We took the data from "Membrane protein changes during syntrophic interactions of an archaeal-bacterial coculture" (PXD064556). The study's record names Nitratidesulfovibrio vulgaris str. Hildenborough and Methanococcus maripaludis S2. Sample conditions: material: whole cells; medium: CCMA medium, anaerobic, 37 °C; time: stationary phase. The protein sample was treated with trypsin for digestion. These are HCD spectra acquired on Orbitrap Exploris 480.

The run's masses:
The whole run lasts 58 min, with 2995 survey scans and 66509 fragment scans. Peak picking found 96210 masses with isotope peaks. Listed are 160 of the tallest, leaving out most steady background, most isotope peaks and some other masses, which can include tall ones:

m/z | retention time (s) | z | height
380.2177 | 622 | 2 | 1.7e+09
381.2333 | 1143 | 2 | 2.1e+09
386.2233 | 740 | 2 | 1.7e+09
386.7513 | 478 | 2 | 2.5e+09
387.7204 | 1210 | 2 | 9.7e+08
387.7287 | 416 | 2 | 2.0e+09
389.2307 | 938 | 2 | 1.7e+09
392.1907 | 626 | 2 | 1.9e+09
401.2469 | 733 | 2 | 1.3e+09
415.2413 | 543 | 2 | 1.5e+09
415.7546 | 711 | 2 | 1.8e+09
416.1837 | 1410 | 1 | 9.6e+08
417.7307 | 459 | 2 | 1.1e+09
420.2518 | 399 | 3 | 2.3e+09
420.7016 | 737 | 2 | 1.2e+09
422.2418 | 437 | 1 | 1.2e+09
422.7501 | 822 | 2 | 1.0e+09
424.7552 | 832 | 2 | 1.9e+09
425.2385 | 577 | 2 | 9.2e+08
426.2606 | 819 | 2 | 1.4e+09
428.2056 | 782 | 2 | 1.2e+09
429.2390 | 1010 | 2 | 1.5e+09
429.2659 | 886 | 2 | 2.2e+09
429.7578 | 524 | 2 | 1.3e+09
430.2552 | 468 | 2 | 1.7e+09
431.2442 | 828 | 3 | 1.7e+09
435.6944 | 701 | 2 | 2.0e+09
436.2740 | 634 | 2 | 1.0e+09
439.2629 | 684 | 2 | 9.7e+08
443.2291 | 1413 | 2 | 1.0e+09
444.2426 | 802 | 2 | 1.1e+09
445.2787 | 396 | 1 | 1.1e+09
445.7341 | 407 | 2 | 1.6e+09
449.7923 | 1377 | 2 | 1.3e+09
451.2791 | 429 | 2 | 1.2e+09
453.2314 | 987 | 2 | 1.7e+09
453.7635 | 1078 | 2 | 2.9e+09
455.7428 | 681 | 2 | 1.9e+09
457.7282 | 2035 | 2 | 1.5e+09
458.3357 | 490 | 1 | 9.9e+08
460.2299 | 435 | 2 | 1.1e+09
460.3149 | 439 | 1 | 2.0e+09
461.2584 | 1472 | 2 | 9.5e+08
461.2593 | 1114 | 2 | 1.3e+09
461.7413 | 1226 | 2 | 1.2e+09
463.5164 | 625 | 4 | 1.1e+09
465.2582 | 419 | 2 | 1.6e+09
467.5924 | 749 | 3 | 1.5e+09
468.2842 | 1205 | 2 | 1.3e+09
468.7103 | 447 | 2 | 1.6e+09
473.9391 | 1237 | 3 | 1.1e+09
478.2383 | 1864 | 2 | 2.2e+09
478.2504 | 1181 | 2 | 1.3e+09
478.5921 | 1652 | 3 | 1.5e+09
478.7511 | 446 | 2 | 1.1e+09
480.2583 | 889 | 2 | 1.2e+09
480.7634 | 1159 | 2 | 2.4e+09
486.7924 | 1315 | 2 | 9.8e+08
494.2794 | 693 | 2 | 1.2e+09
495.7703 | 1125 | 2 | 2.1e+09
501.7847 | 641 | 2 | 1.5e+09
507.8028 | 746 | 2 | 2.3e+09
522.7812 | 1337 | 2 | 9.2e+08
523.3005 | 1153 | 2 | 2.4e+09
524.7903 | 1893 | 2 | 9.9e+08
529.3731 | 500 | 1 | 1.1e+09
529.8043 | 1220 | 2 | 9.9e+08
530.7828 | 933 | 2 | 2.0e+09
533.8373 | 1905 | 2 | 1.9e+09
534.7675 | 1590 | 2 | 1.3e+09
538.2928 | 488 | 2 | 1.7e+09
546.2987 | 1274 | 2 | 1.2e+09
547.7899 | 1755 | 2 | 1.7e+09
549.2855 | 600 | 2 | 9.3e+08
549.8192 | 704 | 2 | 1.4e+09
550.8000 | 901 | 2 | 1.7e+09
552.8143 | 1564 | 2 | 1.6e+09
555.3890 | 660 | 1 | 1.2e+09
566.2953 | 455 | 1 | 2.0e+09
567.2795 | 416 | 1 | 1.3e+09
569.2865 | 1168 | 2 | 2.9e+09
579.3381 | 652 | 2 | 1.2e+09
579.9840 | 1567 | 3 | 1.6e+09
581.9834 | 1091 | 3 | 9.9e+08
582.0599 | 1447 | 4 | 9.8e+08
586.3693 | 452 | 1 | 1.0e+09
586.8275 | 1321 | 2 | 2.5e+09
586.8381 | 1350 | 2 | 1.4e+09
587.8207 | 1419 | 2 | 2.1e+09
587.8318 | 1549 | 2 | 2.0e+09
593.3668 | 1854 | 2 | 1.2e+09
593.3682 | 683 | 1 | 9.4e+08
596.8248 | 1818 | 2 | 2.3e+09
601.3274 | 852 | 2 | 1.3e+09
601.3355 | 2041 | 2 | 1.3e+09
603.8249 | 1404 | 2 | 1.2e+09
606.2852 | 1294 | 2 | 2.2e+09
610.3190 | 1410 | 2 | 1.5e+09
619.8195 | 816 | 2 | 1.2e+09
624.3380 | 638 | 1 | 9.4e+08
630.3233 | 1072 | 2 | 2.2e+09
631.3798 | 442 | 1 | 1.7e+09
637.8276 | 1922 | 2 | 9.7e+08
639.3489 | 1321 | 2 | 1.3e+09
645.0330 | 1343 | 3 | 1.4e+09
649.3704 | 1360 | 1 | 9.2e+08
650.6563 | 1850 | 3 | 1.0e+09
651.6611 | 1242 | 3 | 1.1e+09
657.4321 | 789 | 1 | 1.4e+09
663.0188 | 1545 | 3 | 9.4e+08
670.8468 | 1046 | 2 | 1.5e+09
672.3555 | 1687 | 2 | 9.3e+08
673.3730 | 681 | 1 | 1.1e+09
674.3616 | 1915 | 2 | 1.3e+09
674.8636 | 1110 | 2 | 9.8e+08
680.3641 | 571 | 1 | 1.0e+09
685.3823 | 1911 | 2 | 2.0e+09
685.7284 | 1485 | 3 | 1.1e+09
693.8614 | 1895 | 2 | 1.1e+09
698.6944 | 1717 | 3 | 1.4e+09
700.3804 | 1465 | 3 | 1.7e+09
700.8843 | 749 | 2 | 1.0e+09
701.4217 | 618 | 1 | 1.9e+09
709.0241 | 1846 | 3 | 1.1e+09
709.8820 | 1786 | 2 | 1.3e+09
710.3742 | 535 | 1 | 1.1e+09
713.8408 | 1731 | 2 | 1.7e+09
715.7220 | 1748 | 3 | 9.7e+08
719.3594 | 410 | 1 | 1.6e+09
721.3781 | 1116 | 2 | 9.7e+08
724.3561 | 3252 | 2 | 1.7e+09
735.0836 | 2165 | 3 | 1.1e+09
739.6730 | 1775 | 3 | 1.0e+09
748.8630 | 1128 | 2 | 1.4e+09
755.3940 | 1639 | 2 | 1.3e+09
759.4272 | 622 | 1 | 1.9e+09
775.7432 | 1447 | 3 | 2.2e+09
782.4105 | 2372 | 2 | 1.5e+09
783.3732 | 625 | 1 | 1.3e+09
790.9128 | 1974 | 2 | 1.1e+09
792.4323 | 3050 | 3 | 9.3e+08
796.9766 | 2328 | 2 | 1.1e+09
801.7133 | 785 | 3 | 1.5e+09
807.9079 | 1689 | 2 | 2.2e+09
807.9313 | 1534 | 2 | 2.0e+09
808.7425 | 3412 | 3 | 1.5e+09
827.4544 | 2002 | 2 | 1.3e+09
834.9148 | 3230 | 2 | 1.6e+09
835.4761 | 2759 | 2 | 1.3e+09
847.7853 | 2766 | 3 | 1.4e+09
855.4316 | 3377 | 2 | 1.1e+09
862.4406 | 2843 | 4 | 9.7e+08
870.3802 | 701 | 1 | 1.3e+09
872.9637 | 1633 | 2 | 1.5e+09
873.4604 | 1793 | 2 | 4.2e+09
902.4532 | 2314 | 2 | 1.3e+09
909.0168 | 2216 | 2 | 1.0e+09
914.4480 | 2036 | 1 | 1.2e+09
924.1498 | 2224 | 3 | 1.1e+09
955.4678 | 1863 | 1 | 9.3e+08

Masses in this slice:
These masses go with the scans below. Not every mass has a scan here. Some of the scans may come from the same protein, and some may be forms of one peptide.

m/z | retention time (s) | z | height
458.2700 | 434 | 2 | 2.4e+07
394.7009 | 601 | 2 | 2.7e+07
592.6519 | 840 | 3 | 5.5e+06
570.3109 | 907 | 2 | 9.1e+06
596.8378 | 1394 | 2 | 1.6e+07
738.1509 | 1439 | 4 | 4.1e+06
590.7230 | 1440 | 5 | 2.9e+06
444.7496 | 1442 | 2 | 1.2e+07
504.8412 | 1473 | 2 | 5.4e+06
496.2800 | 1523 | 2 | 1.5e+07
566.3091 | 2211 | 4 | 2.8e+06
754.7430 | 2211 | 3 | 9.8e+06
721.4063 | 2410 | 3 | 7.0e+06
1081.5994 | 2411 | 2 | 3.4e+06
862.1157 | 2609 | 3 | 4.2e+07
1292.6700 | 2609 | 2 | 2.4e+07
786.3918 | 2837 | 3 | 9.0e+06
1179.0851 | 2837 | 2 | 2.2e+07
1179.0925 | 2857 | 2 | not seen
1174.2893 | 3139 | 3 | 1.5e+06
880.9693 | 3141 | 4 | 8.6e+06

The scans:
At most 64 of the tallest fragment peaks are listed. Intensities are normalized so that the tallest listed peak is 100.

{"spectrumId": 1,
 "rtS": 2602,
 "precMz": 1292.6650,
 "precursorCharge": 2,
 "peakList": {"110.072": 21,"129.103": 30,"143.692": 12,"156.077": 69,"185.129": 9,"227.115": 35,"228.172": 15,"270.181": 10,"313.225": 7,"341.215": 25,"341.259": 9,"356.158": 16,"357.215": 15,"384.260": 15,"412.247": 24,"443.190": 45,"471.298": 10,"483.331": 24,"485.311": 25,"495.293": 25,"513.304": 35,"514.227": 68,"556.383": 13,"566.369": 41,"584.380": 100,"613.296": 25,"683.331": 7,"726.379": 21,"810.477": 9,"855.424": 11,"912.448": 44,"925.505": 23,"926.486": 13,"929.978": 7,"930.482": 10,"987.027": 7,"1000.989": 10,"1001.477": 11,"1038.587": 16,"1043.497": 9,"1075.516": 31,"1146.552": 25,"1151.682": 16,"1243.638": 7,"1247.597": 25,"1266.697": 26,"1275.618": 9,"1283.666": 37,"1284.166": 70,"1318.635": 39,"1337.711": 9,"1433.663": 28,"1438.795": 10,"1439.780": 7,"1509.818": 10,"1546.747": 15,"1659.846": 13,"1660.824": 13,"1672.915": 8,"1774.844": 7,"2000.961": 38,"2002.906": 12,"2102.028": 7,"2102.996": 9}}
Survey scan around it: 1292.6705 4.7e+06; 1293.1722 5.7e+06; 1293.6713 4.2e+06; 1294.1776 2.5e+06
Possible peptides:
* VKLAATPEDLLDATAYGELVASEAH, probability 0.99
From: Glycine cleavage system H protein (gcvH, Q72C58, Nitratidesulfovibrio vulgaris)
Peaks accounted for: 584.380 = b6, 1284.166 = precursor-NH3 2+, 156.077 = y1, 514.227 = y5, 443.190 = y4, 912.448 = y9, 566.369 = b6-H2O, 1318.635 = y13, 2000.961 = y19, 1283.666 = precursor-H2O 2+, 227.115 = y2, 1075.516 = y10, 1433.663 = y14, 1266.697 = b12, 1146.552 = y11, 613.296 = y6, 1247.597 = y12, 483.331 = b5, 925.505 = b9, 110.072 = H immonium, 726.379 = y7, 1151.682 = b11, 356.158 = y3, 1038.587 = b10, 384.260 = internal KLAA, 357.215 = internal LAAT, 228.172 = b2, 1546.747 = y15, 1659.846 = y16, 556.383 = a6, 855.424 = y8, 930.482 = b18 2+ isotope, 1509.818 = b15, 1000.989 = y19 2+, 1438.795 = b14, 810.477 = b8, 341.259 = b3, 185.129 = internal LA, 683.331 = internal PEDLLD, 2102.028 = y20, 1774.844 = y17, 929.978 = b18 2+, 313.225 = internal KLA

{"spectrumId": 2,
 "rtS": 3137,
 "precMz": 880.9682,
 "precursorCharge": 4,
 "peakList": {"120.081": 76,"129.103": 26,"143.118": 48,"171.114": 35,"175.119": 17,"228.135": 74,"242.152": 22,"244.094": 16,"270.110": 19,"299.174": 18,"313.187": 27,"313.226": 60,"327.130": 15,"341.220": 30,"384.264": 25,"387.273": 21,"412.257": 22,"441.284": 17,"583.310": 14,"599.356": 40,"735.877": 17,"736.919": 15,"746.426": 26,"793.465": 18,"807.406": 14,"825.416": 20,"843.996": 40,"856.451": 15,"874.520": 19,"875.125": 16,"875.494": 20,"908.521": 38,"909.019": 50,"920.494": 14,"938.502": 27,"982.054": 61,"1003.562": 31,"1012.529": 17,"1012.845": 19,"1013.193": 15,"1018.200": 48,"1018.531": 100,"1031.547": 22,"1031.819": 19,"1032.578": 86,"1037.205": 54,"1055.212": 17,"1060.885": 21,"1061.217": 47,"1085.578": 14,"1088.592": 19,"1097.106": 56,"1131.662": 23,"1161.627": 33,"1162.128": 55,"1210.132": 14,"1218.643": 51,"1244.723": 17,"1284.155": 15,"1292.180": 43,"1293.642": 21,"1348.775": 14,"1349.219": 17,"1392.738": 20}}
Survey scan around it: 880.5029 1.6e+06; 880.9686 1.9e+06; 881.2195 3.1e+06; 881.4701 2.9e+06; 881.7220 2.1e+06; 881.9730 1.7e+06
Possible peptides:
* VAGIAGPGDSLFNEETFETLEVLKEKFPDLVR, probability 0.99
From: FeMo cofactor biosynthesis protein NifB (MMP0658, Q6LZH0, Methanococcus maripaludis)
Peaks accounted for: 1018.531 = y26 3+ isotope, 1032.578 = y17 2+, 120.081 = F immonium, 228.135 = b3, 982.054 = y16 2+, 313.226 = a4, 1097.106 = y18 2+, 1162.128 = y19 2+ isotope, 1037.205 = y27 3+, 1218.643 = y20 2+, 909.019 = y15 2+ isotope, 143.118 = a2, 1018.200 = y26 3+, 1061.217 = y28 3+ isotope, 1292.180 = y21 2+, 599.356 = y5, 843.996 = y14 2+, 908.521 = y15 2+, 171.114 = b2, 1161.627 = y19 2+, 1003.562 = y8, 341.220 = b4, 938.502 = b11, 313.187 = internal AGIA, 746.426 = y6, 384.264 = a5, 1131.662 = y9, 412.257 = b5, 242.152 = internal AGI, 1060.885 = y28 3+, 387.273 = y3, 825.416 = b10, 270.110 = internal PGD, 874.520 = y7, 1088.592 = y18-NH3 2+, 299.174 = internal GIAG, 793.465 = y13 2+, 175.119 = y1, 244.094 = internal NE, 327.130 = internal GPGD, 807.406 = b10-H2O, 920.494 = b11-H2O, 1210.132 = y20-NH3 2+, 1085.578 = b12

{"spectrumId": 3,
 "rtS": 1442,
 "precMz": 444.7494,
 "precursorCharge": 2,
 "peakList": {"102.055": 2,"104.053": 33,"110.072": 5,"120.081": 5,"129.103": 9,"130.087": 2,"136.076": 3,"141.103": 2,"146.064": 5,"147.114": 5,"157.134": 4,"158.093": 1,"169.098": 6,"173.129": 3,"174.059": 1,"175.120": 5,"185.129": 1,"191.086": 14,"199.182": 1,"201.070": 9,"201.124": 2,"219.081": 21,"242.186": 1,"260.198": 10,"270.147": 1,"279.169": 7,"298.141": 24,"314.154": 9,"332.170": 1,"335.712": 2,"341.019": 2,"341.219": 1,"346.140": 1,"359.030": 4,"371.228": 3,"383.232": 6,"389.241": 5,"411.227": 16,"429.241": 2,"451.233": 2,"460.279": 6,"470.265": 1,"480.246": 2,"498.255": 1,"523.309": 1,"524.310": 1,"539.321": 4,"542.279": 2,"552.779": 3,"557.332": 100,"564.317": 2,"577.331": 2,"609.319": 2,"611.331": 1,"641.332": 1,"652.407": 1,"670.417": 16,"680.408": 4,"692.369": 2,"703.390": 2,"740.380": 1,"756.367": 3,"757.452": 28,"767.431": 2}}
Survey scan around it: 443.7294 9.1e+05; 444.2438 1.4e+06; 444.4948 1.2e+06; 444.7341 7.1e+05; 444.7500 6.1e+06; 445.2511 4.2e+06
Possible peptides:
* MSIPAELK, probability 0.99
From: Glycine cleavage system H protein (gcvH, Q72C58, Nitratidesulfovibrio vulgaris)
Peaks accounted for: 557.332 = y5, 104.053 = M immonium, 757.452 = y7, 298.141 = internal PAE, 219.081 = b2, 411.227 = internal IPAE, 670.417 = y6, 191.086 = a2, 260.198 = y2, 314.154 = b3-H2O, 129.103 = y1-H2O, 201.070 = b2-H2O, 279.169 = y5 2+, 460.279 = y4, 169.098 = internal PA, 147.114 = y1, 389.241 = y3, 539.321 = y5-H2O, 371.228 = y3-H2O, 173.129 = internal SI-CO, 102.055 = E immonium, 141.103 = internal PA-CO, 201.124 = internal SI, 130.087 = y1-NH3, 335.712 = y6 2+, 652.407 = y6-H2O, 242.186 = y2-H2O, 332.170 = b3

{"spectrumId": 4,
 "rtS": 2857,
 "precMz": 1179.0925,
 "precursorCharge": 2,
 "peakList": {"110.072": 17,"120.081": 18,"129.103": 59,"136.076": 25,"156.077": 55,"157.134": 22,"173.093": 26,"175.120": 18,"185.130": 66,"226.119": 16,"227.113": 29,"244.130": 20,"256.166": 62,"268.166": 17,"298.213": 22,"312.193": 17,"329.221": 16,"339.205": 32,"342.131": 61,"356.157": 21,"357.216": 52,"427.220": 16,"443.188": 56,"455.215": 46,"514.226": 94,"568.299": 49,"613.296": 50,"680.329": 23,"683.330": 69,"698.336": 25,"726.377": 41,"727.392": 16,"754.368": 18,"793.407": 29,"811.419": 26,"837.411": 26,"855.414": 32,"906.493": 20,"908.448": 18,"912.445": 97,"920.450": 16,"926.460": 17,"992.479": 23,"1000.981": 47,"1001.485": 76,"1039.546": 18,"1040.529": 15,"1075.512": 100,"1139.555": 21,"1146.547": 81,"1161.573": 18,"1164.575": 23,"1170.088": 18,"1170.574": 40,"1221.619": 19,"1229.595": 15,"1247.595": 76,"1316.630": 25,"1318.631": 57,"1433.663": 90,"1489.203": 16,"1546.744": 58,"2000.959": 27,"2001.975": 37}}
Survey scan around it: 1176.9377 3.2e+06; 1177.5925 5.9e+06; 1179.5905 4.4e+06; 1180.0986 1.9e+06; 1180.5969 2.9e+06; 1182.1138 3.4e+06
Relative to scan 1, this peptide measures about 227.14 Da lighter. Shared peaks include that scan's y10, y11, y12, y13, y14, y15, y19 and y19 2+. Moved by the same mass: scan 1's b12 to 1039.546 (b10 here).
Possible peptides:
* LAATPEDLLDATAYGELVASEAH, probability 0.99
From: Glycine cleavage system H protein (gcvH, Q72C58, Nitratidesulfovibrio vulgaris)
Peaks accounted for: 1075.512 = y10, 912.445 = y9, 514.226 = y5, 1433.663 = y14, 1146.547 = y11, 1001.485 = y19 2+ isotope, 1247.595 = y12, 683.330 = internal PEDLLD, 185.130 = b2, 256.166 = b3, 342.131 = internal PED, 1546.744 = y15, 1318.631 = y13, 443.188 = y4, 156.077 = y1, 357.216 = b4, 613.296 = y6, 568.299 = internal PEDLL, 1000.981 = y19 2+, 455.215 = internal PEDL, 726.377 = y7, 1170.574 = precursor-NH3 2+, 2001.975 = b20, 855.414 = y8, 339.205 = b4-H2O, 227.113 = y2, 793.407 = b8-H2O, 2000.959 = y19, 173.093 = internal AT, 811.419 = b8, 837.411 = y8-H2O, 136.076 = Y immonium, 698.336 = b7, 680.329 = b7-H2O, 157.134 = a2, 356.157 = y3, 244.130 = internal AAT, 906.493 = b9-H2O, 1039.546 = b10, 1170.088 = precursor-H2O 2+, 110.072 = H immonium, 329.221 = a4, 226.119 = internal AAT-H2O, 1229.595 = y12-H2O

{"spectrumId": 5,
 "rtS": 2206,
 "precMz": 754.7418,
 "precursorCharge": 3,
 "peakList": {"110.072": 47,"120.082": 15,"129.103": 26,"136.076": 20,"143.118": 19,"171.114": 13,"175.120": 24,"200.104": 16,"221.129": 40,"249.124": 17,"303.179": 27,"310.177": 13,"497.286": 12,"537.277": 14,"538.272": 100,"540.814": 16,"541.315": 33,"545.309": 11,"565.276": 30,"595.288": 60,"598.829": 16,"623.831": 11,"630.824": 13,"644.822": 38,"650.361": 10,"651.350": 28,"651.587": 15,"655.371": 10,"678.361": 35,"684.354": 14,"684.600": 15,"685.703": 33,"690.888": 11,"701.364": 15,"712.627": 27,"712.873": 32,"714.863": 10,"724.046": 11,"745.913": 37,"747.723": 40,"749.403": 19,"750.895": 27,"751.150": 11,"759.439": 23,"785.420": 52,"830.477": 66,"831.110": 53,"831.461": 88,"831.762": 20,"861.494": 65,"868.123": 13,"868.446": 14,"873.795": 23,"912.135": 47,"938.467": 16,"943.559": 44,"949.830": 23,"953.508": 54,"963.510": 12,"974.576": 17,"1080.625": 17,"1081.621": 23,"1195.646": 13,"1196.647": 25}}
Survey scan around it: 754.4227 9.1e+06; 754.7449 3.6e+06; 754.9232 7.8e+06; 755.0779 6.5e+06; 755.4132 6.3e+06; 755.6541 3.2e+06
Possible peptides:
* TFEKDAFVHNVIPLIPMYK, probability 0.90
From: FeMo cofactor biosynthesis protein NifB (MMP0658, Q6LZH0, Methanococcus maripaludis)
Peaks accounted for: 538.272 = y4, 861.494 = y7, 595.288 = b10 2+, 110.072 = H immonium, 221.129 = a2, 644.822 = b11 2+, 651.350 = y5, 129.103 = y1-H2O, 136.076 = Y immonium, 249.124 = b2, 974.576 = y8, 938.467 = b8, 701.364 = b12 2+, 120.082 = F immonium, 310.177 = y2
Likely co-fragmented peptide: AGALDHLATLLEQR, 2+, precursor 754.43. Ions: 175.120 = y1, 200.104 = b3, 303.179 = y2, 545.309 = y4, 565.276 = b6, 678.361 = b7, 759.439 = y6, 830.477 = y7, 943.559 = y8, 1080.625 = y9, 1195.646 = y10

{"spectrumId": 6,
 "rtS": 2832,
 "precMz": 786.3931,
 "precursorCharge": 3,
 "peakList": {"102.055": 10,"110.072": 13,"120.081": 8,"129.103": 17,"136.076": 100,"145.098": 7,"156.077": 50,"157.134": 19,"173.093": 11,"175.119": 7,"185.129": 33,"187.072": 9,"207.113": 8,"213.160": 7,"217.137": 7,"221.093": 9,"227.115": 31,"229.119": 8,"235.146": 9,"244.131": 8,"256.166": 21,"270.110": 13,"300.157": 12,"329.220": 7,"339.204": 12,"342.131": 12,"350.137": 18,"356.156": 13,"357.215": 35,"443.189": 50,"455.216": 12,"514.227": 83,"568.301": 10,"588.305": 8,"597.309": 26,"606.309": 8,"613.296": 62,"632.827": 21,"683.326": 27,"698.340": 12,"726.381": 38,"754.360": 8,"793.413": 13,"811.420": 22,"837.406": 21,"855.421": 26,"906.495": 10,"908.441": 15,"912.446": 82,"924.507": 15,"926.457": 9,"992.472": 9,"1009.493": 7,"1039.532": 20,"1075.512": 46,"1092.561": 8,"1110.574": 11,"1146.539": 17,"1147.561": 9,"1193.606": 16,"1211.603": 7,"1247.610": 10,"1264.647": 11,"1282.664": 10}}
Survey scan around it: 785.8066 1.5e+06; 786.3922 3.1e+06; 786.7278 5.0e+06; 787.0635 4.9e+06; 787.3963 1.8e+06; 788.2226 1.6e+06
The same neutral mass as scan 4, at another charge and at about the same time. Recurring here: that scan's y5, y6, y7, y8, y9, y10, y11 and y12.
Possible peptides:
* LAATPEDLLDATAYGELVASEAH, probability 0.99
From: Glycine cleavage system H protein (gcvH, Q72C58, Nitratidesulfovibrio vulgaris)
Peaks accounted for: 136.076 = Y immonium, 514.227 = y5, 912.446 = y9, 613.296 = y6, 443.189 = y4, 156.077 = y1, 1075.512 = y10, 726.381 = y7, 357.215 = b4, 185.129 = b2, 227.115 = y2, 683.326 = internal PEDLLD, 855.421 = y8, 811.420 = b8, 837.406 = y8-H2O, 256.166 = b3, 1039.532 = b10, 157.134 = a2, 350.137 = internal YGE, 1146.539 = y11, 1193.606 = b12-H2O, 924.507 = b9, 110.072 = H immonium, 356.156 = y3, 793.413 = b8-H2O, 300.157 = internal LDA, 455.216 = internal PEDL, 339.204 = b4-H2O, 698.340 = b7, 342.131 = internal PED, 173.093 = internal AT, 1110.574 = b11, 1264.647 = b13-H2O, 102.055 = E immonium, 1247.610 = y12, 568.301 = internal PEDLL, 906.495 = b9-H2O, 1282.664 = b13, 221.093 = internal YG, 187.072 = internal DA, 1092.561 = b11-H2O, 244.131 = internal AAT, 229.119 = internal DL, 145.098 = internal AT-CO, 329.220 = a4, 213.160 = internal LV

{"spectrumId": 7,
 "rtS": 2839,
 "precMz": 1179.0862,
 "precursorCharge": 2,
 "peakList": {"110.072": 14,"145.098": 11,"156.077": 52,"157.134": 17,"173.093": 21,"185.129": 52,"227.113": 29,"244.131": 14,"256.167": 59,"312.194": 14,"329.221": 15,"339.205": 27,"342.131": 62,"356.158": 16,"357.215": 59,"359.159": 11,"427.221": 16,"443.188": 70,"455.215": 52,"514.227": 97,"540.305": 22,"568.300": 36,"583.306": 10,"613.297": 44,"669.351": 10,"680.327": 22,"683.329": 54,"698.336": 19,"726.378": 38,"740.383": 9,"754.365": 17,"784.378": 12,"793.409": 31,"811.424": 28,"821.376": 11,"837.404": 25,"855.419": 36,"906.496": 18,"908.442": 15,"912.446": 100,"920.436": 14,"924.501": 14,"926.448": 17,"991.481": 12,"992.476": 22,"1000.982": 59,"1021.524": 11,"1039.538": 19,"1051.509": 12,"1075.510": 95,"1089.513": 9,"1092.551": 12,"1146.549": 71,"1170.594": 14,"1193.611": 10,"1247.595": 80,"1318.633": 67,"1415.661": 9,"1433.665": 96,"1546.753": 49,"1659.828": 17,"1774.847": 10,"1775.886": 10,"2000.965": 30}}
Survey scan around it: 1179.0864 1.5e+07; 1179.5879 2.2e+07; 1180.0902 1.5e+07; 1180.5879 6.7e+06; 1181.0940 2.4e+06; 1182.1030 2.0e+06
Same neutral mass as scan 6, in a different charge state and at about the same time. The peaks in common include that scan's y5, y6, y7, y8, y9, y10, y11 and y12.
Possible peptides:
* LAATPEDLLDATAYGELVASEAH, probability 0.99
From: Glycine cleavage system H protein (gcvH, Q72C58, Nitratidesulfovibrio vulgaris)
Peaks accounted for: 912.446 = y9, 514.227 = y5, 1433.665 = y14, 1075.510 = y10, 1247.595 = y12, 1146.549 = y11, 443.188 = y4, 1318.633 = y13, 342.131 = internal PED, 357.215 = b4, 256.167 = b3, 1000.982 = y19 2+, 683.329 = internal PEDLLD, 156.077 = y1, 455.215 = internal PEDL, 185.129 = b2, 1546.753 = y15, 613.297 = y6, 726.378 = y7, 568.300 = internal PEDLL, 855.419 = y8, 793.409 = b8-H2O, 2000.965 = y19, 227.113 = y2, 811.424 = b8, 339.205 = b4-H2O, 680.327 = b7-H2O, 173.093 = internal AT, 1039.538 = b10, 698.336 = b7, 906.496 = b9-H2O, 1659.828 = y16, 157.134 = a2, 356.158 = y3, 329.221 = a4, 924.501 = b9, 244.131 = internal AAT, 110.072 = H immonium, 1092.551 = b11-H2O, 1051.509 = y20 2+, 359.159 = internal DATA, 145.098 = internal AT-CO, 1021.524 = b10-H2O, 1193.611 = b12-H2O, 1774.847 = y17, 583.306 = b6, 1415.661 = y14-H2O

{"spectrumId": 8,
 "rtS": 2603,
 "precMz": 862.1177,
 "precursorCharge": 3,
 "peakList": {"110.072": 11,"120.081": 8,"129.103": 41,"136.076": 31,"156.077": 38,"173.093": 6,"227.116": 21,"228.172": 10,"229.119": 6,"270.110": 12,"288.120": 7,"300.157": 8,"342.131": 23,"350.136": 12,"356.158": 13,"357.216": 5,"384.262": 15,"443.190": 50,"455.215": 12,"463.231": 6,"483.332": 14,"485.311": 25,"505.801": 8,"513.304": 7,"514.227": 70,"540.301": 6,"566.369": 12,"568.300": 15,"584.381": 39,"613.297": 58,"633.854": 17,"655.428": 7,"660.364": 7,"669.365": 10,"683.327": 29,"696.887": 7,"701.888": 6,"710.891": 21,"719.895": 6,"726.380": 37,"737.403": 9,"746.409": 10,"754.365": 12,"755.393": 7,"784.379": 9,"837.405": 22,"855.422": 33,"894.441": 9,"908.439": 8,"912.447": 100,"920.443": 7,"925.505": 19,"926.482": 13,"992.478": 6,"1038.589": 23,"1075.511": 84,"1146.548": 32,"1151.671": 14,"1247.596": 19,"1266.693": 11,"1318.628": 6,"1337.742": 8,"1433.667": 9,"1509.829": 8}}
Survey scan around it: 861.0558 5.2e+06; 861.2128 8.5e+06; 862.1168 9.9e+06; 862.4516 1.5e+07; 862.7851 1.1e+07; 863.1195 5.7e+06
Same neutral mass as scan 1, at another charge and at about the same time. Shared peaks include that scan's y7, y8, y9, y10, y11, y12, y13 and y14.
Possible peptides:
* VKLAATPEDLLDATAYGELVASEAH, probability 0.98
From: Glycine cleavage system H protein (gcvH, Q72C58, Nitratidesulfovibrio vulgaris)
Peaks accounted for: 912.447 = y9, 1075.511 = y10, 514.227 = y5, 613.297 = y6, 443.190 = y4, 584.381 = b6, 156.077 = y1, 726.380 = y7, 855.422 = y8, 1146.548 = y11, 136.076 = Y immonium, 683.327 = internal PEDLLD, 1038.589 = b10, 342.131 = internal PED, 837.405 = y8-H2O, 710.891 = b14-H2O 2+, 227.116 = y2, 925.505 = b9, 1247.596 = y12, 633.854 = b12 2+, 568.300 = internal PEDLL, 384.262 = internal KLAA, 1151.671 = b11, 483.332 = b5, 356.158 = y3, 350.136 = internal YGE, 455.215 = internal PEDL, 270.110 = internal DAT-H2O, 566.369 = b6-H2O, 110.072 = H immonium, 1266.693 = b12, 669.365 = b13 2+, 746.409 = b15-H2O 2+, 228.172 = b2, 1433.667 = y14, 894.441 = y9-H2O, 1509.829 = b15, 1337.742 = b13, 300.157 = internal LDA, 660.364 = b13-H2O 2+, 288.120 = internal DAT, 173.093 = internal AT, 229.119 = internal DL, 719.895 = b14 2+, 1318.628 = y13, 357.216 = internal LAAT

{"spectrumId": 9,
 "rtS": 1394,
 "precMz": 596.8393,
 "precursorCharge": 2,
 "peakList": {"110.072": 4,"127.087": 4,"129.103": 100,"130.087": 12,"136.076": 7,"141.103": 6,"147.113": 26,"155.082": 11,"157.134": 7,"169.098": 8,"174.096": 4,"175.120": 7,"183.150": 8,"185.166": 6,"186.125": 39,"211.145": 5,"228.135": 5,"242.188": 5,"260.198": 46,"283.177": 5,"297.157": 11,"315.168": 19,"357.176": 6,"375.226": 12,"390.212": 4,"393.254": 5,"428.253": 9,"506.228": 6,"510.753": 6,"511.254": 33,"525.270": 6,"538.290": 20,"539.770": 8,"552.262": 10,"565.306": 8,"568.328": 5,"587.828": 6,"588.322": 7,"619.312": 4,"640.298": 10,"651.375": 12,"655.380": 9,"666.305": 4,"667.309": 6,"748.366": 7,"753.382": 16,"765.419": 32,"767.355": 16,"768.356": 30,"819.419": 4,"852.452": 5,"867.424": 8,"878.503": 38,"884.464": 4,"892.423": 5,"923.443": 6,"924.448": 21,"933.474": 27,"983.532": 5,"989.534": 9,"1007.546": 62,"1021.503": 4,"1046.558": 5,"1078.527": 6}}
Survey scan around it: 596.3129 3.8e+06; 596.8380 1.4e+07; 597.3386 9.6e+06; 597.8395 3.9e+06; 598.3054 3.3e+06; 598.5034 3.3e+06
Possible peptides:
* GKELNIYDLK, probability 0.99
From: FeMo cofactor biosynthesis protein NifB (MMP0658, Q6LZH0, Methanococcus maripaludis)
Peaks accounted for: 129.103 = y1-H2O, 1007.546 = y8, 260.198 = y2, 186.125 = b2, 878.503 = y7, 765.419 = y6, 933.474 = b8, 147.113 = y1, 538.290 = y4, 315.168 = b3, 375.226 = y3, 651.375 = y5, 130.087 = y1-NH3, 297.157 = b3-H2O, 428.253 = b4, 655.380 = b6, 989.534 = y8-H2O, 169.098 = b2-NH3, 136.076 = Y immonium, 588.322 = precursor-NH3 2+, 525.270 = b5-NH3, 587.828 = precursor-H2O 2+, 506.228 = internal NIYD, 357.176 = internal ELN, 228.135 = internal LN, 1046.558 = b9, 242.188 = y2-H2O, 568.328 = y9 2+

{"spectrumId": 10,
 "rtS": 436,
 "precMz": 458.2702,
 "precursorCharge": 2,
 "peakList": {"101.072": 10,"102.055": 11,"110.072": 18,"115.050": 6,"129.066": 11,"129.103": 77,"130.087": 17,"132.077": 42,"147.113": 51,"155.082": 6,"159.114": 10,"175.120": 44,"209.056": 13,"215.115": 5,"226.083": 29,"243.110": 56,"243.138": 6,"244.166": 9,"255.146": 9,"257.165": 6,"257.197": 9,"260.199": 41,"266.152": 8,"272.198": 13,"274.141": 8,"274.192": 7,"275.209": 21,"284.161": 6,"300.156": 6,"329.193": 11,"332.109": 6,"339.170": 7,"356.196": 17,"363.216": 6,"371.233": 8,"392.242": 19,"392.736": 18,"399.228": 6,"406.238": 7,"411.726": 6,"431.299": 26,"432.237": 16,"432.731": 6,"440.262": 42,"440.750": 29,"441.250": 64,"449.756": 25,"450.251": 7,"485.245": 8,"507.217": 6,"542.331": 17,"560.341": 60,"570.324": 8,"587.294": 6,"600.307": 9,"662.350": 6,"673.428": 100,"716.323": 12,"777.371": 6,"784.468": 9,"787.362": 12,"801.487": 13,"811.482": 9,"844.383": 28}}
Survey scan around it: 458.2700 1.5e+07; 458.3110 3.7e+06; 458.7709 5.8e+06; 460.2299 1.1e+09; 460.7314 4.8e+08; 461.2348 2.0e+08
Possible peptides:
* NQIEGVKK, probability 0.99
From: FeMo cofactor biosynthesis protein NifB (MMP0658, Q6LZH0, Methanococcus maripaludis)
Peaks accounted for: 673.428 = y6, 129.103 = y1-H2O, 560.341 = y5, 243.110 = b2, 147.113 = y1, 226.083 = b2-NH3, 431.299 = y4, 449.756 = precursor-NH3 2+, 275.209 = y2, 392.242 = y7-H2O 2+, 392.736 = y7-NH3 2+, 542.331 = y5-H2O, 130.087 = y1-NH3, 356.196 = b3, 801.487 = y7, 102.055 = E immonium, 101.072 = Q immonium, 257.197 = y2-H2O, 339.170 = b3-NH3, 300.156 = internal IEG, 399.228 = internal IEGV, 215.115 = a2

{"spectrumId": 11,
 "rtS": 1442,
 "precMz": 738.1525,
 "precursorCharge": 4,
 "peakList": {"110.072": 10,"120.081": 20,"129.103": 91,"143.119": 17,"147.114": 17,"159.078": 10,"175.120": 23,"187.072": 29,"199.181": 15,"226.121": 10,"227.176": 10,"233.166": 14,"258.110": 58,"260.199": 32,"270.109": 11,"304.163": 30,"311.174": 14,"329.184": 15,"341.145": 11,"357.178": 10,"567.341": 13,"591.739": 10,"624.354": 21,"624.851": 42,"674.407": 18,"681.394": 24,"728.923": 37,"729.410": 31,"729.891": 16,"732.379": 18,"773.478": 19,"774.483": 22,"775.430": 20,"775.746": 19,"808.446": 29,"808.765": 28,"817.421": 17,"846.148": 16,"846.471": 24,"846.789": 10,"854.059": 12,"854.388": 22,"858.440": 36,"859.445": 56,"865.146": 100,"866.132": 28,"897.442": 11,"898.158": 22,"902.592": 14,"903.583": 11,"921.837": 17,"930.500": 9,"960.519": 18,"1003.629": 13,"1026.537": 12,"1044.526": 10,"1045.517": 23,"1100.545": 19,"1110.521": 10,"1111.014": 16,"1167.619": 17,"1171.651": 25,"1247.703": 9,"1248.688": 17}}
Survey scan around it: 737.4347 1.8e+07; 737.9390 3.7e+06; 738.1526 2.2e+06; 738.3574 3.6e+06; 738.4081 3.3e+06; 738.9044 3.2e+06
Possible peptides:
* ADAVGLVTEHKHLEEKGKELNIYDLK, probability 0.90
From: FeMo cofactor biosynthesis protein NifB (MMP0658, Q6LZH0, Methanococcus maripaludis)
Peaks accounted for: 865.146 = y22 3+, 129.103 = y1-H2O, 258.110 = b3, 260.199 = y2, 187.072 = b2, 808.446 = y20 3+, 846.471 = y14 2+, 898.158 = y23 3+, 775.430 = y19 3+, 147.114 = y1, 921.837 = y24 3+, 846.148 = y21 3+, 329.184 = a4, 159.078 = a2, 110.072 = H immonium, 357.178 = b4

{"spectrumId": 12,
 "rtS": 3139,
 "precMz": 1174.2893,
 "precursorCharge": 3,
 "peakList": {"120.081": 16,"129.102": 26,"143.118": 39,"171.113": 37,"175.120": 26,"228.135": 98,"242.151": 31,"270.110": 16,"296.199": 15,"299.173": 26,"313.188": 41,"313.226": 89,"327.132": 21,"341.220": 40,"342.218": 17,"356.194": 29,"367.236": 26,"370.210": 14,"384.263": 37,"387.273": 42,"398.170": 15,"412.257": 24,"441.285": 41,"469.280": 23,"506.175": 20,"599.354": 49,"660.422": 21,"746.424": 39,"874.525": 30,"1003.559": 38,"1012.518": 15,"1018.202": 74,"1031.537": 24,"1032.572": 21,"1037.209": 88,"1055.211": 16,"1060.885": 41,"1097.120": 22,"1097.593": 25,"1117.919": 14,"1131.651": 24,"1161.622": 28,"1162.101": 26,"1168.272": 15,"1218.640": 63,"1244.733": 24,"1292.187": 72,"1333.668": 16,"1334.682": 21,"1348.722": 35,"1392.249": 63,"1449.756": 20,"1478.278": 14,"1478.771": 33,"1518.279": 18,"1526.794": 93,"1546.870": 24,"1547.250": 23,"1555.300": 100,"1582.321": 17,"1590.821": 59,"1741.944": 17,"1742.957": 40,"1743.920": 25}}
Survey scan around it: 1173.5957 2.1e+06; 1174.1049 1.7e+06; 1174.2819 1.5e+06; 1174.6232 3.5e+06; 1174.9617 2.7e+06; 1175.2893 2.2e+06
Same neutral mass as scan 2, in a different charge state and at about the same time. Shared peaks include that scan's y6, y7, y8, y9, y17 2+, y19 2+, y20 2+ and y21 2+.
Possible peptides:
* VAGIAGPGDSLFNEETFETLEVLKEKFPDLVR, probability 0.99
From: FeMo cofactor biosynthesis protein NifB (MMP0658, Q6LZH0, Methanococcus maripaludis)
Peaks accounted for: 1555.300 = y27 2+, 228.135 = b3, 1526.794 = y26 2+, 313.226 = a4, 1292.187 = y21 2+, 1218.640 = y20 2+, 1392.249 = y23 2+, 1590.821 = y28 2+, 599.354 = y5, 387.273 = y3, 313.188 = internal AGIA, 441.285 = a6, 341.220 = b4, 143.118 = a2, 746.424 = y6, 1003.559 = y8, 171.113 = b2, 384.263 = a5, 1348.722 = y22 2+, 1478.771 = y25 2+ isotope, 242.151 = internal AGI, 874.525 = y7, 1161.622 = y19 2+, 299.173 = internal GIAG, 175.120 = y1, 1244.733 = y10, 1131.651 = y9, 412.257 = b5, 469.280 = b6, 327.132 = internal GPGD, 1032.572 = y17 2+, 1449.756 = y24 2+, 1518.279 = y26-NH3 2+, 1582.321 = y28-NH3 2+, 120.081 = F immonium, 270.110 = internal PGD, 1168.272 = precursor-H2O 3+, 1478.278 = y25 2+

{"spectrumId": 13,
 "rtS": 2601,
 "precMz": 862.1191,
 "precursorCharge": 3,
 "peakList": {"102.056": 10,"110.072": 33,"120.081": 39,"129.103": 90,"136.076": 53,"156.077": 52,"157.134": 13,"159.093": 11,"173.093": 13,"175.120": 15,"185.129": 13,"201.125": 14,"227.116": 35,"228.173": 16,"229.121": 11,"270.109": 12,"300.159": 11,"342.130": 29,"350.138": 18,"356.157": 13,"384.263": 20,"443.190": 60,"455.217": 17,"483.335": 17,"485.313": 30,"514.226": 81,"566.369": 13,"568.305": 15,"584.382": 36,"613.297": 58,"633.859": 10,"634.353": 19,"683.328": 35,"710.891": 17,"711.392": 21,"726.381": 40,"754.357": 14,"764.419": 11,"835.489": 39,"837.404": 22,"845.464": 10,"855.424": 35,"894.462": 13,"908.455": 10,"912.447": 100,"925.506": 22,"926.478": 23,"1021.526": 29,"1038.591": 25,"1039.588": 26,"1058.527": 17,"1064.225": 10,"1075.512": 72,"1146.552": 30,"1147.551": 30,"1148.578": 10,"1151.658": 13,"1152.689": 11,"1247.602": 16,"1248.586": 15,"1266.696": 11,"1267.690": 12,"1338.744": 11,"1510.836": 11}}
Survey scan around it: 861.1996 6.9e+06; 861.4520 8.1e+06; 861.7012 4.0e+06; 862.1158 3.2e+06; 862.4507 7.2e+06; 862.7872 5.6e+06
Same precursor as scan 8 and at about the same time. Recurring here: that scan's y5, y6, y7, y8, y9, y10, y11 and y12.
Possible peptides:
* VKLAATPEDLLDATAYGELVASEAH, probability 0.99
From: Glycine cleavage system H protein (gcvH, Q72C58, Nitratidesulfovibrio vulgaris)
Peaks accounted for: 912.447 = y9, 514.226 = y5, 1075.512 = y10, 443.190 = y4, 613.297 = y6, 136.076 = Y immonium, 156.077 = y1, 726.381 = y7, 584.382 = b6, 683.328 = internal PEDLLD, 227.116 = y2, 855.424 = y8, 110.072 = H immonium, 1147.551 = y11 isotope, 1146.552 = y11, 342.130 = internal PED, 1039.588 = b10 isotope, 1038.591 = b10, 925.506 = b9, 837.404 = y8-H2O, 711.392 = b14-NH3 2+, 384.263 = internal KLAA, 350.138 = internal YGE, 710.891 = b14-H2O 2+, 483.335 = b5, 455.217 = internal PEDL, 228.173 = b2, 1247.602 = y12, 568.305 = internal PEDLL, 201.125 = internal DL-CO, 185.129 = internal LA, 1151.658 = b11, 566.369 = b6-H2O, 157.134 = internal LA-CO, 173.093 = internal AT, 356.157 = y3, 1267.690 = b12 isotope, 1266.696 = b12, 300.159 = internal LDA, 229.121 = internal DL, 633.859 = b12 2+, 102.056 = E immonium

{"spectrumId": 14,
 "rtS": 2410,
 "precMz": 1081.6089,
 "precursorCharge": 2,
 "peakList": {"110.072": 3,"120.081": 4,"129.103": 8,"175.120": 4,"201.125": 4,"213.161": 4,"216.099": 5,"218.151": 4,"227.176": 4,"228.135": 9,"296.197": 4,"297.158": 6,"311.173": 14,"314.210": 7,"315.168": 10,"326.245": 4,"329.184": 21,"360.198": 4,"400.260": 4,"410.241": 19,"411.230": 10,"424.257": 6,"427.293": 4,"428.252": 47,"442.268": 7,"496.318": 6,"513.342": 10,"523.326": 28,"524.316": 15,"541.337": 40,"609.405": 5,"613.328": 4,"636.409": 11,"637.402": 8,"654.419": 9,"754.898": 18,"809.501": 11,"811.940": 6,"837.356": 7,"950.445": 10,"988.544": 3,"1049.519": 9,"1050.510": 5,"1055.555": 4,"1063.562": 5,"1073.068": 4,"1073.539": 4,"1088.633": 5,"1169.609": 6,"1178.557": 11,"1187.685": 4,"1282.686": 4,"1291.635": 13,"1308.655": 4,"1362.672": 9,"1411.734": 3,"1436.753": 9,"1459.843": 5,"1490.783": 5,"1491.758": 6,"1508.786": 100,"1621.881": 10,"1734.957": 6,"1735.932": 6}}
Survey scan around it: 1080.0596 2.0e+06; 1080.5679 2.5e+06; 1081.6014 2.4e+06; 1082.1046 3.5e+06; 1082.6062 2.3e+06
Possible peptides:
* INTVLIPEINMDHIVEIAK, probability 0.98
From: FeMo cofactor biosynthesis protein NifB (MMP0658, Q6LZH0, Methanococcus maripaludis)
Peaks accounted for: 1508.786 = y13, 428.252 = b4, 541.337 = b5, 523.326 = b5-H2O, 329.184 = b3, 410.241 = b4-H2O, 754.898 = y13 2+, 524.316 = b5-NH3, 311.173 = b3-H2O, 809.501 = y7, 636.409 = b6-H2O, 315.168 = internal NTV, 1621.881 = y14, 411.230 = b4-NH3, 513.342 = a5, 228.135 = b2, 654.419 = b6, 637.402 = b6-NH3, 129.103 = y1-H2O, 314.210 = y3-NH3, 442.268 = y4-H2O, 1169.609 = y10, 1734.957 = y15, 297.158 = internal NTV-H2O, 1491.758 = y13-NH3, 216.099 = internal NT, 1490.783 = b13, 1282.686 = y11, 400.260 = a4, 1055.555 = y9, 218.151 = y2, 201.125 = y2-NH3, 213.161 = internal VL, 427.293 = internal TVLI, 326.245 = internal VLI, 227.176 = internal LI, 1411.734 = y12, 110.072 = H immonium

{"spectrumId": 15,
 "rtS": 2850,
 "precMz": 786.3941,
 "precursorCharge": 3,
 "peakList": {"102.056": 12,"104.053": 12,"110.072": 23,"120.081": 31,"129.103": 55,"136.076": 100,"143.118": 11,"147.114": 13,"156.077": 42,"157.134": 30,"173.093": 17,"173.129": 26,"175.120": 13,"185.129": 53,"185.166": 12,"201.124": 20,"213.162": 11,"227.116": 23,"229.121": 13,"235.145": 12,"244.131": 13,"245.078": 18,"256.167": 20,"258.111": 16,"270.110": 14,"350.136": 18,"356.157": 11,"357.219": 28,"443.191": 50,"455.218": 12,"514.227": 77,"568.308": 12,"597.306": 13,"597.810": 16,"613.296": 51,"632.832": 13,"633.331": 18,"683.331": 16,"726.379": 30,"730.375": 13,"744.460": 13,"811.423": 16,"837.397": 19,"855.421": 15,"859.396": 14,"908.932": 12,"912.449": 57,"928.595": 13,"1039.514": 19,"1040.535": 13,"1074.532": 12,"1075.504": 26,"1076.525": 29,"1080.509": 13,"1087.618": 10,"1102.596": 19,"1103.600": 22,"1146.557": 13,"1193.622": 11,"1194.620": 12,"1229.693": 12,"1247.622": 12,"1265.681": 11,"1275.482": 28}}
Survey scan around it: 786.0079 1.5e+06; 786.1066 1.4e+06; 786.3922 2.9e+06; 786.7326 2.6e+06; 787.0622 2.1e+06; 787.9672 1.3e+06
Same neutral mass as scan 7, at another charge and at about the same time. The peaks in common include that scan's y4, y5, y6, y7, y8, y9, y10 and y11.
Possible peptides:
* LAATPEDLLDATAYGELVASEAH, probability 0.99
From: Glycine cleavage system H protein (gcvH, Q72C58, Nitratidesulfovibrio vulgaris)
Peaks accounted for: 136.076 = Y immonium, 514.227 = y5, 912.449 = y9, 185.129 = b2, 613.296 = y6, 443.191 = y4, 156.077 = y1, 157.134 = a2, 726.379 = y7, 357.219 = b4, 1075.504 = y10, 110.072 = H immonium, 227.116 = y2, 256.167 = b3, 201.124 = internal DL-CO, 245.078 = internal ED, 350.136 = internal YGE, 173.093 = internal AT, 811.423 = b8, 683.331 = internal PEDLLD, 855.421 = y8, 244.131 = internal AAT, 229.121 = internal DL, 1146.557 = y11, 185.166 = internal LV-CO, 102.056 = E immonium, 455.218 = internal PEDL, 213.162 = internal LV, 356.157 = y3

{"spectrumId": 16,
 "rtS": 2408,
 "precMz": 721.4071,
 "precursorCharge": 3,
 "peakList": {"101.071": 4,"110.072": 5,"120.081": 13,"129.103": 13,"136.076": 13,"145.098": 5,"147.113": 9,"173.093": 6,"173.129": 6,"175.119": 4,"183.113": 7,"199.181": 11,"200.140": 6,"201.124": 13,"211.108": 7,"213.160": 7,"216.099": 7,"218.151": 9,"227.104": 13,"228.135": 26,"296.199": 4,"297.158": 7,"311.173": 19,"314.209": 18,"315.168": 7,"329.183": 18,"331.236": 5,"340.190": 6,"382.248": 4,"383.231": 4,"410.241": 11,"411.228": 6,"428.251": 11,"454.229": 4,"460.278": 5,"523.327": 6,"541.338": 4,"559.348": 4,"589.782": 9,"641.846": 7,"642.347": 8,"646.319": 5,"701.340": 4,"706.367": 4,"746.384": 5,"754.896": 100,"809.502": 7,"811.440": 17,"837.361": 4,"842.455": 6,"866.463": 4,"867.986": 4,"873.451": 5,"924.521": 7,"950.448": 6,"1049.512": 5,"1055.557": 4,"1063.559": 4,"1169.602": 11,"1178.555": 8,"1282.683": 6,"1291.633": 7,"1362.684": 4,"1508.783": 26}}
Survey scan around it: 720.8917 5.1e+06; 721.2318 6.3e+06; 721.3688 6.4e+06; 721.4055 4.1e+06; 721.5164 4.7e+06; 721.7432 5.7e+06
The same neutral mass as scan 14, in a different charge state and at about the same time. Recurring here: that scan's b4, b5, y2, y9, y10, y11, y13 and y13 2+.
Possible peptides:
* INTVLIPEINMDHIVEIAK, probability 0.99
From: FeMo cofactor biosynthesis protein NifB (MMP0658, Q6LZH0, Methanococcus maripaludis)
Peaks accounted for: 754.896 = y13 2+, 228.135 = b2, 1508.783 = y13, 311.173 = b3-H2O, 329.183 = b3, 314.209 = y3-NH3, 811.440 = y14 2+, 227.104 = internal PE, 201.124 = y2-NH3, 129.103 = y1-H2O, 428.251 = b4, 1169.602 = y10, 410.241 = b4-H2O, 218.151 = y2, 147.113 = y1, 642.347 = y11 2+ isotope, 641.846 = y11 2+, 315.168 = internal NTV, 924.521 = y8, 211.108 = b2-NH3, 213.160 = internal VL, 297.158 = internal NTV-H2O, 216.099 = internal NT, 1282.683 = y11, 200.140 = a2, 523.327 = b5-H2O, 411.228 = b4-NH3, 340.190 = internal IPE, 746.384 = y13-NH3 2+, 331.236 = y3, 110.072 = H immonium, 460.278 = y4, 1055.557 = y9, 559.348 = y5, 454.229 = internal PEIN, 541.338 = b5, 706.367 = y12 2+, 867.986 = y15 2+

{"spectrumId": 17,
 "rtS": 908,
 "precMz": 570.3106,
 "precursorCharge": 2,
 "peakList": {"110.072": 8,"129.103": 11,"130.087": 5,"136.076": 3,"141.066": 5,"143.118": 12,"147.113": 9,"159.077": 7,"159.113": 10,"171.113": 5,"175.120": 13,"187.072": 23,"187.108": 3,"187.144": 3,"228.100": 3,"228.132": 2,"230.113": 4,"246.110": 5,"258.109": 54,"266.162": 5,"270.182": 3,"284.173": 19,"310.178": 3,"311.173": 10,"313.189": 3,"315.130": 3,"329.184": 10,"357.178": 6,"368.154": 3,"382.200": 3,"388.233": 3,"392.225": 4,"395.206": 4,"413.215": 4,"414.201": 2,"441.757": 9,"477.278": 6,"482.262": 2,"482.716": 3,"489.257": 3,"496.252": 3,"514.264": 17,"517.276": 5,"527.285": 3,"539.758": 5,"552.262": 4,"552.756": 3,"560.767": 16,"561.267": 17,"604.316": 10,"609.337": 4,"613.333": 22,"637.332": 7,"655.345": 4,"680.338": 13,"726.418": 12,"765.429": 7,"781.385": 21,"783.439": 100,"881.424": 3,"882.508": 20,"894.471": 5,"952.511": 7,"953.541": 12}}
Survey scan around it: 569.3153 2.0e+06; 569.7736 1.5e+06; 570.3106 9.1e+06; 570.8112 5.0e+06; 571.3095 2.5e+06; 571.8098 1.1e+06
Against scan 11, this peptide measures about 1809.97 Da lighter. The peaks in common include scan 11's b2, b3, b4 and y1.
Possible peptides:
* ADAVGLVTEHK, probability 0.99
From: FeMo cofactor biosynthesis protein NifB (MMP0658, Q6LZH0, Methanococcus maripaludis)
Peaks accounted for: 783.439 = y7, 258.109 = b3, 187.072 = b2, 613.333 = y5, 882.508 = y8, 284.173 = y2, 514.264 = y4, 953.541 = y9, 143.118 = internal AV-CO, 726.418 = y6, 129.103 = y1-H2O, 329.184 = a4, 441.757 = y8 2+, 147.113 = y1, 110.072 = H immonium, 765.429 = y7-H2O, 159.077 = a2, 477.278 = y9 2+, 357.178 = b4, 266.162 = y2-H2O, 130.087 = y1-NH3, 171.113 = internal AV, 392.225 = y7 2+, 413.215 = y3, 230.113 = a3, 395.206 = y3-H2O, 496.252 = y4-H2O, 527.285 = b6, 270.182 = internal VGL, 414.201 = b5

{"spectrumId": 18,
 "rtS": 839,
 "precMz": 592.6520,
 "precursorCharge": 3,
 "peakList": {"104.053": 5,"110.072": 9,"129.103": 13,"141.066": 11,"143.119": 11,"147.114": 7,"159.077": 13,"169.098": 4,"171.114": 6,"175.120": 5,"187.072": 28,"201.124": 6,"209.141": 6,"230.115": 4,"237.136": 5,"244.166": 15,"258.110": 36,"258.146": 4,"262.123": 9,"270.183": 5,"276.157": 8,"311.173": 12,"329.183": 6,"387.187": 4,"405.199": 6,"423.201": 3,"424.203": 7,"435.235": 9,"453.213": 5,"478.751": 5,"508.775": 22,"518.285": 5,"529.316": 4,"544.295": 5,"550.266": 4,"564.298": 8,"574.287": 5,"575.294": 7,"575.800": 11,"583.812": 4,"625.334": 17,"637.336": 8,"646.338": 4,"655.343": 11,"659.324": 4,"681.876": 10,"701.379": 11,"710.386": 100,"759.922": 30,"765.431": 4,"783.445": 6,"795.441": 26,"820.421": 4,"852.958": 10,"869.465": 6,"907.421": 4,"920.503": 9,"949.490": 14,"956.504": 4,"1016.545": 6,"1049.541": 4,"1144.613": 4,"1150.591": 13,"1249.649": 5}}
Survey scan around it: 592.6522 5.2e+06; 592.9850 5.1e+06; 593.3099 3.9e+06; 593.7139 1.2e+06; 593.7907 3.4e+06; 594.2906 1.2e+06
Relative to scan 17, the neutral mass is about 636.33 Da heavier. Recurring here: that scan's b2, b3 and y1. Moved by the same mass, divided by the ion's charge: scan 17's y2 to 920.503 (y7 here), y3 to 1049.541 (y8 here), y4 to 1150.591 (y9 here), y5 to 1249.649 (y10 here), y7 2+ to 710.386 (y12 2+ here).
Possible peptides:
* ADAVGLVTEHKHLEEK, probability 0.99
From: FeMo cofactor biosynthesis protein NifB (MMP0658, Q6LZH0, Methanococcus maripaludis)
Peaks accounted for: 710.386 = y12 2+, 258.110 = b3, 759.922 = y13 2+, 187.072 = b2, 795.441 = y14 2+, 625.334 = y10 2+, 159.077 = a2, 129.103 = y1-H2O, 1150.591 = y9, 575.800 = y9 2+, 143.119 = internal AV-CO, 655.343 = y5, 701.379 = y12-H2O 2+, 681.876 = y11 2+, 852.958 = y15 2+, 110.072 = H immonium, 920.503 = y7, 637.336 = y5-H2O, 276.157 = y2, 147.114 = y1, 201.124 = internal VT, 171.114 = internal AV, 783.445 = y6, 405.199 = y3, 518.285 = y4, 270.183 = internal VGL, 1249.649 = y10, 230.115 = a3, 1049.541 = y8, 258.146 = y2-H2O, 765.431 = y6-H2O, 387.187 = y3-H2O

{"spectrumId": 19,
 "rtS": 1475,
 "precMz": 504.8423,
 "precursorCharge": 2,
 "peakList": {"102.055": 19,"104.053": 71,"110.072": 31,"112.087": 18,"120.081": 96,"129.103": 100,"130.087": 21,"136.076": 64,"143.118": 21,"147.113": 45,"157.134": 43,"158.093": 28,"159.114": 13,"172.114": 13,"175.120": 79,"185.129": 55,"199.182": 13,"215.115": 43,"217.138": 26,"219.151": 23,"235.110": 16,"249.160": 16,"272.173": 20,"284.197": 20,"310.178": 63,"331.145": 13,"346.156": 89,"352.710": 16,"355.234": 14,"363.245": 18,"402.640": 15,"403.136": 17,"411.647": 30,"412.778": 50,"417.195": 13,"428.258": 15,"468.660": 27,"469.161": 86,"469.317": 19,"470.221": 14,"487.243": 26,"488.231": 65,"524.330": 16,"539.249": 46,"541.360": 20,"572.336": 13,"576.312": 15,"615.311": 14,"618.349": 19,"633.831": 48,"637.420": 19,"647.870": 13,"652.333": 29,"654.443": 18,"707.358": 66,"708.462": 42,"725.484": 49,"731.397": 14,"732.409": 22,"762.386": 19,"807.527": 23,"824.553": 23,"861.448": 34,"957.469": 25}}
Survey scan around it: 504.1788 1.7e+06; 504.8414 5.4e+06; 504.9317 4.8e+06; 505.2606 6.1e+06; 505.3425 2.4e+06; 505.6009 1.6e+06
Possible peptides:
* ALVALLRPR, probability 0.99
From: Thiamine-phosphate synthase (thiE-2, Q729I8, Nitratidesulfovibrio vulgaris)
Peaks accounted for: 175.120 = y1, 185.129 = b2, 412.778 = y7 2+, 725.484 = y6, 157.134 = a2, 708.462 = y6-NH3, 158.093 = y1-NH3, 807.527 = y7-NH3, 824.553 = y7, 541.360 = y4, 272.173 = y2, 284.197 = b3, 637.420 = y5-NH3, 469.317 = y8 2+, 112.087 = R-NH3 immonium, 363.245 = y6 2+, 654.443 = y5, 524.330 = y4-NH3, 355.234 = b4
Likely co-fragmented peptide: VFDRTLELGGDYK, 3+, precursor 504.93. Ions: 147.113 = y1, 310.178 = y2, 539.249 = y5, 652.333 = y6, 732.409 = b6, 861.448 = b7

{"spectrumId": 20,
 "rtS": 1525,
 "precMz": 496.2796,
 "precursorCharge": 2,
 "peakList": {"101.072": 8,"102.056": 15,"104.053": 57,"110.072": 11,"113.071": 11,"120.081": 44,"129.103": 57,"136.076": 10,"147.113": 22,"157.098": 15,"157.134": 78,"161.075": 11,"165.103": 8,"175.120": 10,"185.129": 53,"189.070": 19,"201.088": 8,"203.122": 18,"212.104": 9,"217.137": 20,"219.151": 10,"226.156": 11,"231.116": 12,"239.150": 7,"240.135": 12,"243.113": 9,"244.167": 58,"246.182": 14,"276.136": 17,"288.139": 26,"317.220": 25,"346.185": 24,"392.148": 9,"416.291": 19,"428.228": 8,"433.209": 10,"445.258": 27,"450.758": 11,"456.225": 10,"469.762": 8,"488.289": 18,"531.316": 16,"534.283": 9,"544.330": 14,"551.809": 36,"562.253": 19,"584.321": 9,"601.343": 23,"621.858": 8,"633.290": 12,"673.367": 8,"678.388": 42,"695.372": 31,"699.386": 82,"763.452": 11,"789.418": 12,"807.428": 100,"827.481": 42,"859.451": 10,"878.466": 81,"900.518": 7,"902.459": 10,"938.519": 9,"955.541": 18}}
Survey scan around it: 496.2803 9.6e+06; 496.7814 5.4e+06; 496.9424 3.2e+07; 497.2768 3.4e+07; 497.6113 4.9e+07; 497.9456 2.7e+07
Possible peptides:
* LAEFDVAVK, probability 0.99
From: FeMo cofactor biosynthesis protein NifB (MMP0658, Q6LZH0, Methanococcus maripaludis)
Peaks accounted for: 807.428 = y7, 878.466 = y8, 157.134 = a2, 129.103 = y1-H2O, 185.129 = b2, 120.081 = F immonium, 678.388 = y6, 317.220 = y3, 147.113 = y1, 416.291 = y4, 531.316 = y5, 102.056 = E immonium, 246.182 = y2, 789.418 = y7-H2O, 433.209 = internal FDVA, 392.148 = internal EFD
Likely co-fragmented peptide: VGMVFQKPNPFPK, 3+, precursor 496.94. Ions: 157.098 = b2, 244.167 = y2, 288.139 = b3, 488.289 = y4, 699.386 = y6, 827.481 = y7, 955.541 = y8

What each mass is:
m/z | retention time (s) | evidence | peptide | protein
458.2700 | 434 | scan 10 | NQIEGVKK | FeMo cofactor biosynthesis protein NifB (Q6LZH0)
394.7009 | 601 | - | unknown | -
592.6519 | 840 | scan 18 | ADAVGLVTEHKHLEEK | FeMo cofactor biosynthesis protein NifB (Q6LZH0)
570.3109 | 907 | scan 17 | ADAVGLVTEHK | FeMo cofactor biosynthesis protein NifB (Q6LZH0)
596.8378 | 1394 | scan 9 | GKELNIYDLK | FeMo cofactor biosynthesis protein NifB (Q6LZH0)
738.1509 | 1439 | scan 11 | ADAVGLVTEHKHLEEKGKELNIYDLK | FeMo cofactor biosynthesis protein NifB (Q6LZH0)
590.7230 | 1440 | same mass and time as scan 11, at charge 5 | ADAVGLVTEHKHLEEKGKELNIYDLK | FeMo cofactor biosynthesis protein NifB (Q6LZH0)
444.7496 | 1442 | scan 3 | MSIPAELK | gcvH
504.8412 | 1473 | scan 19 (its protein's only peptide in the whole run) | ALVALLRPR | thiE-2 (rests on one peptide)
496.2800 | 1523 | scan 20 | LAEFDVAVK | FeMo cofactor biosynthesis protein NifB (Q6LZH0)
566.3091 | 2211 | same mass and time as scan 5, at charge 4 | TFEKDAFVHNVIPLIPMYK | FeMo cofactor biosynthesis protein NifB (Q6LZH0)
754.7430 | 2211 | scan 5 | TFEKDAFVHNVIPLIPMYK | FeMo cofactor biosynthesis protein NifB (Q6LZH0)
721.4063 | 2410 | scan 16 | INTVLIPEINMDHIVEIAK | FeMo cofactor biosynthesis protein NifB (Q6LZH0)
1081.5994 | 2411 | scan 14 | INTVLIPEINMDHIVEIAK | FeMo cofactor biosynthesis protein NifB (Q6LZH0)
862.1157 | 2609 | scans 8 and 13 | VKLAATPEDLLDATAYGELVASEAH | gcvH
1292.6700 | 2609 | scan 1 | VKLAATPEDLLDATAYGELVASEAH | gcvH
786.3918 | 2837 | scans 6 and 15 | LAATPEDLLDATAYGELVASEAH | gcvH
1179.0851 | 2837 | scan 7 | LAATPEDLLDATAYGELVASEAH | gcvH
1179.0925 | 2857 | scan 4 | LAATPEDLLDATAYGELVASEAH | gcvH
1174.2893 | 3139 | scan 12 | VAGIAGPGDSLFNEETFETLEVLKEKFPDLVR | FeMo cofactor biosynthesis protein NifB (Q6LZH0)
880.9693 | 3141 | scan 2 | VAGIAGPGDSLFNEETFETLEVLKEKFPDLVR | FeMo cofactor biosynthesis protein NifB (Q6LZH0)

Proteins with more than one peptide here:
- Scans 1, 3, 4, 6, 7, 8, 13 and 15: 3 peptides of Glycine cleavage system H protein (gcvH, Q72C58, Nitratidesulfovibrio vulgaris). These scans cover residues 1-8 and 103-127 of its 127 residues.
- Scans 2, 5, 9, 10, 11, 12, 14, 16, 17, 18 and 20: 9 peptides of FeMo cofactor biosynthesis protein NifB (MMP0658, Q6LZH0, Methanococcus maripaludis). These scans cover residues 87-118, 180-234 and 268-293 of its 297 residues.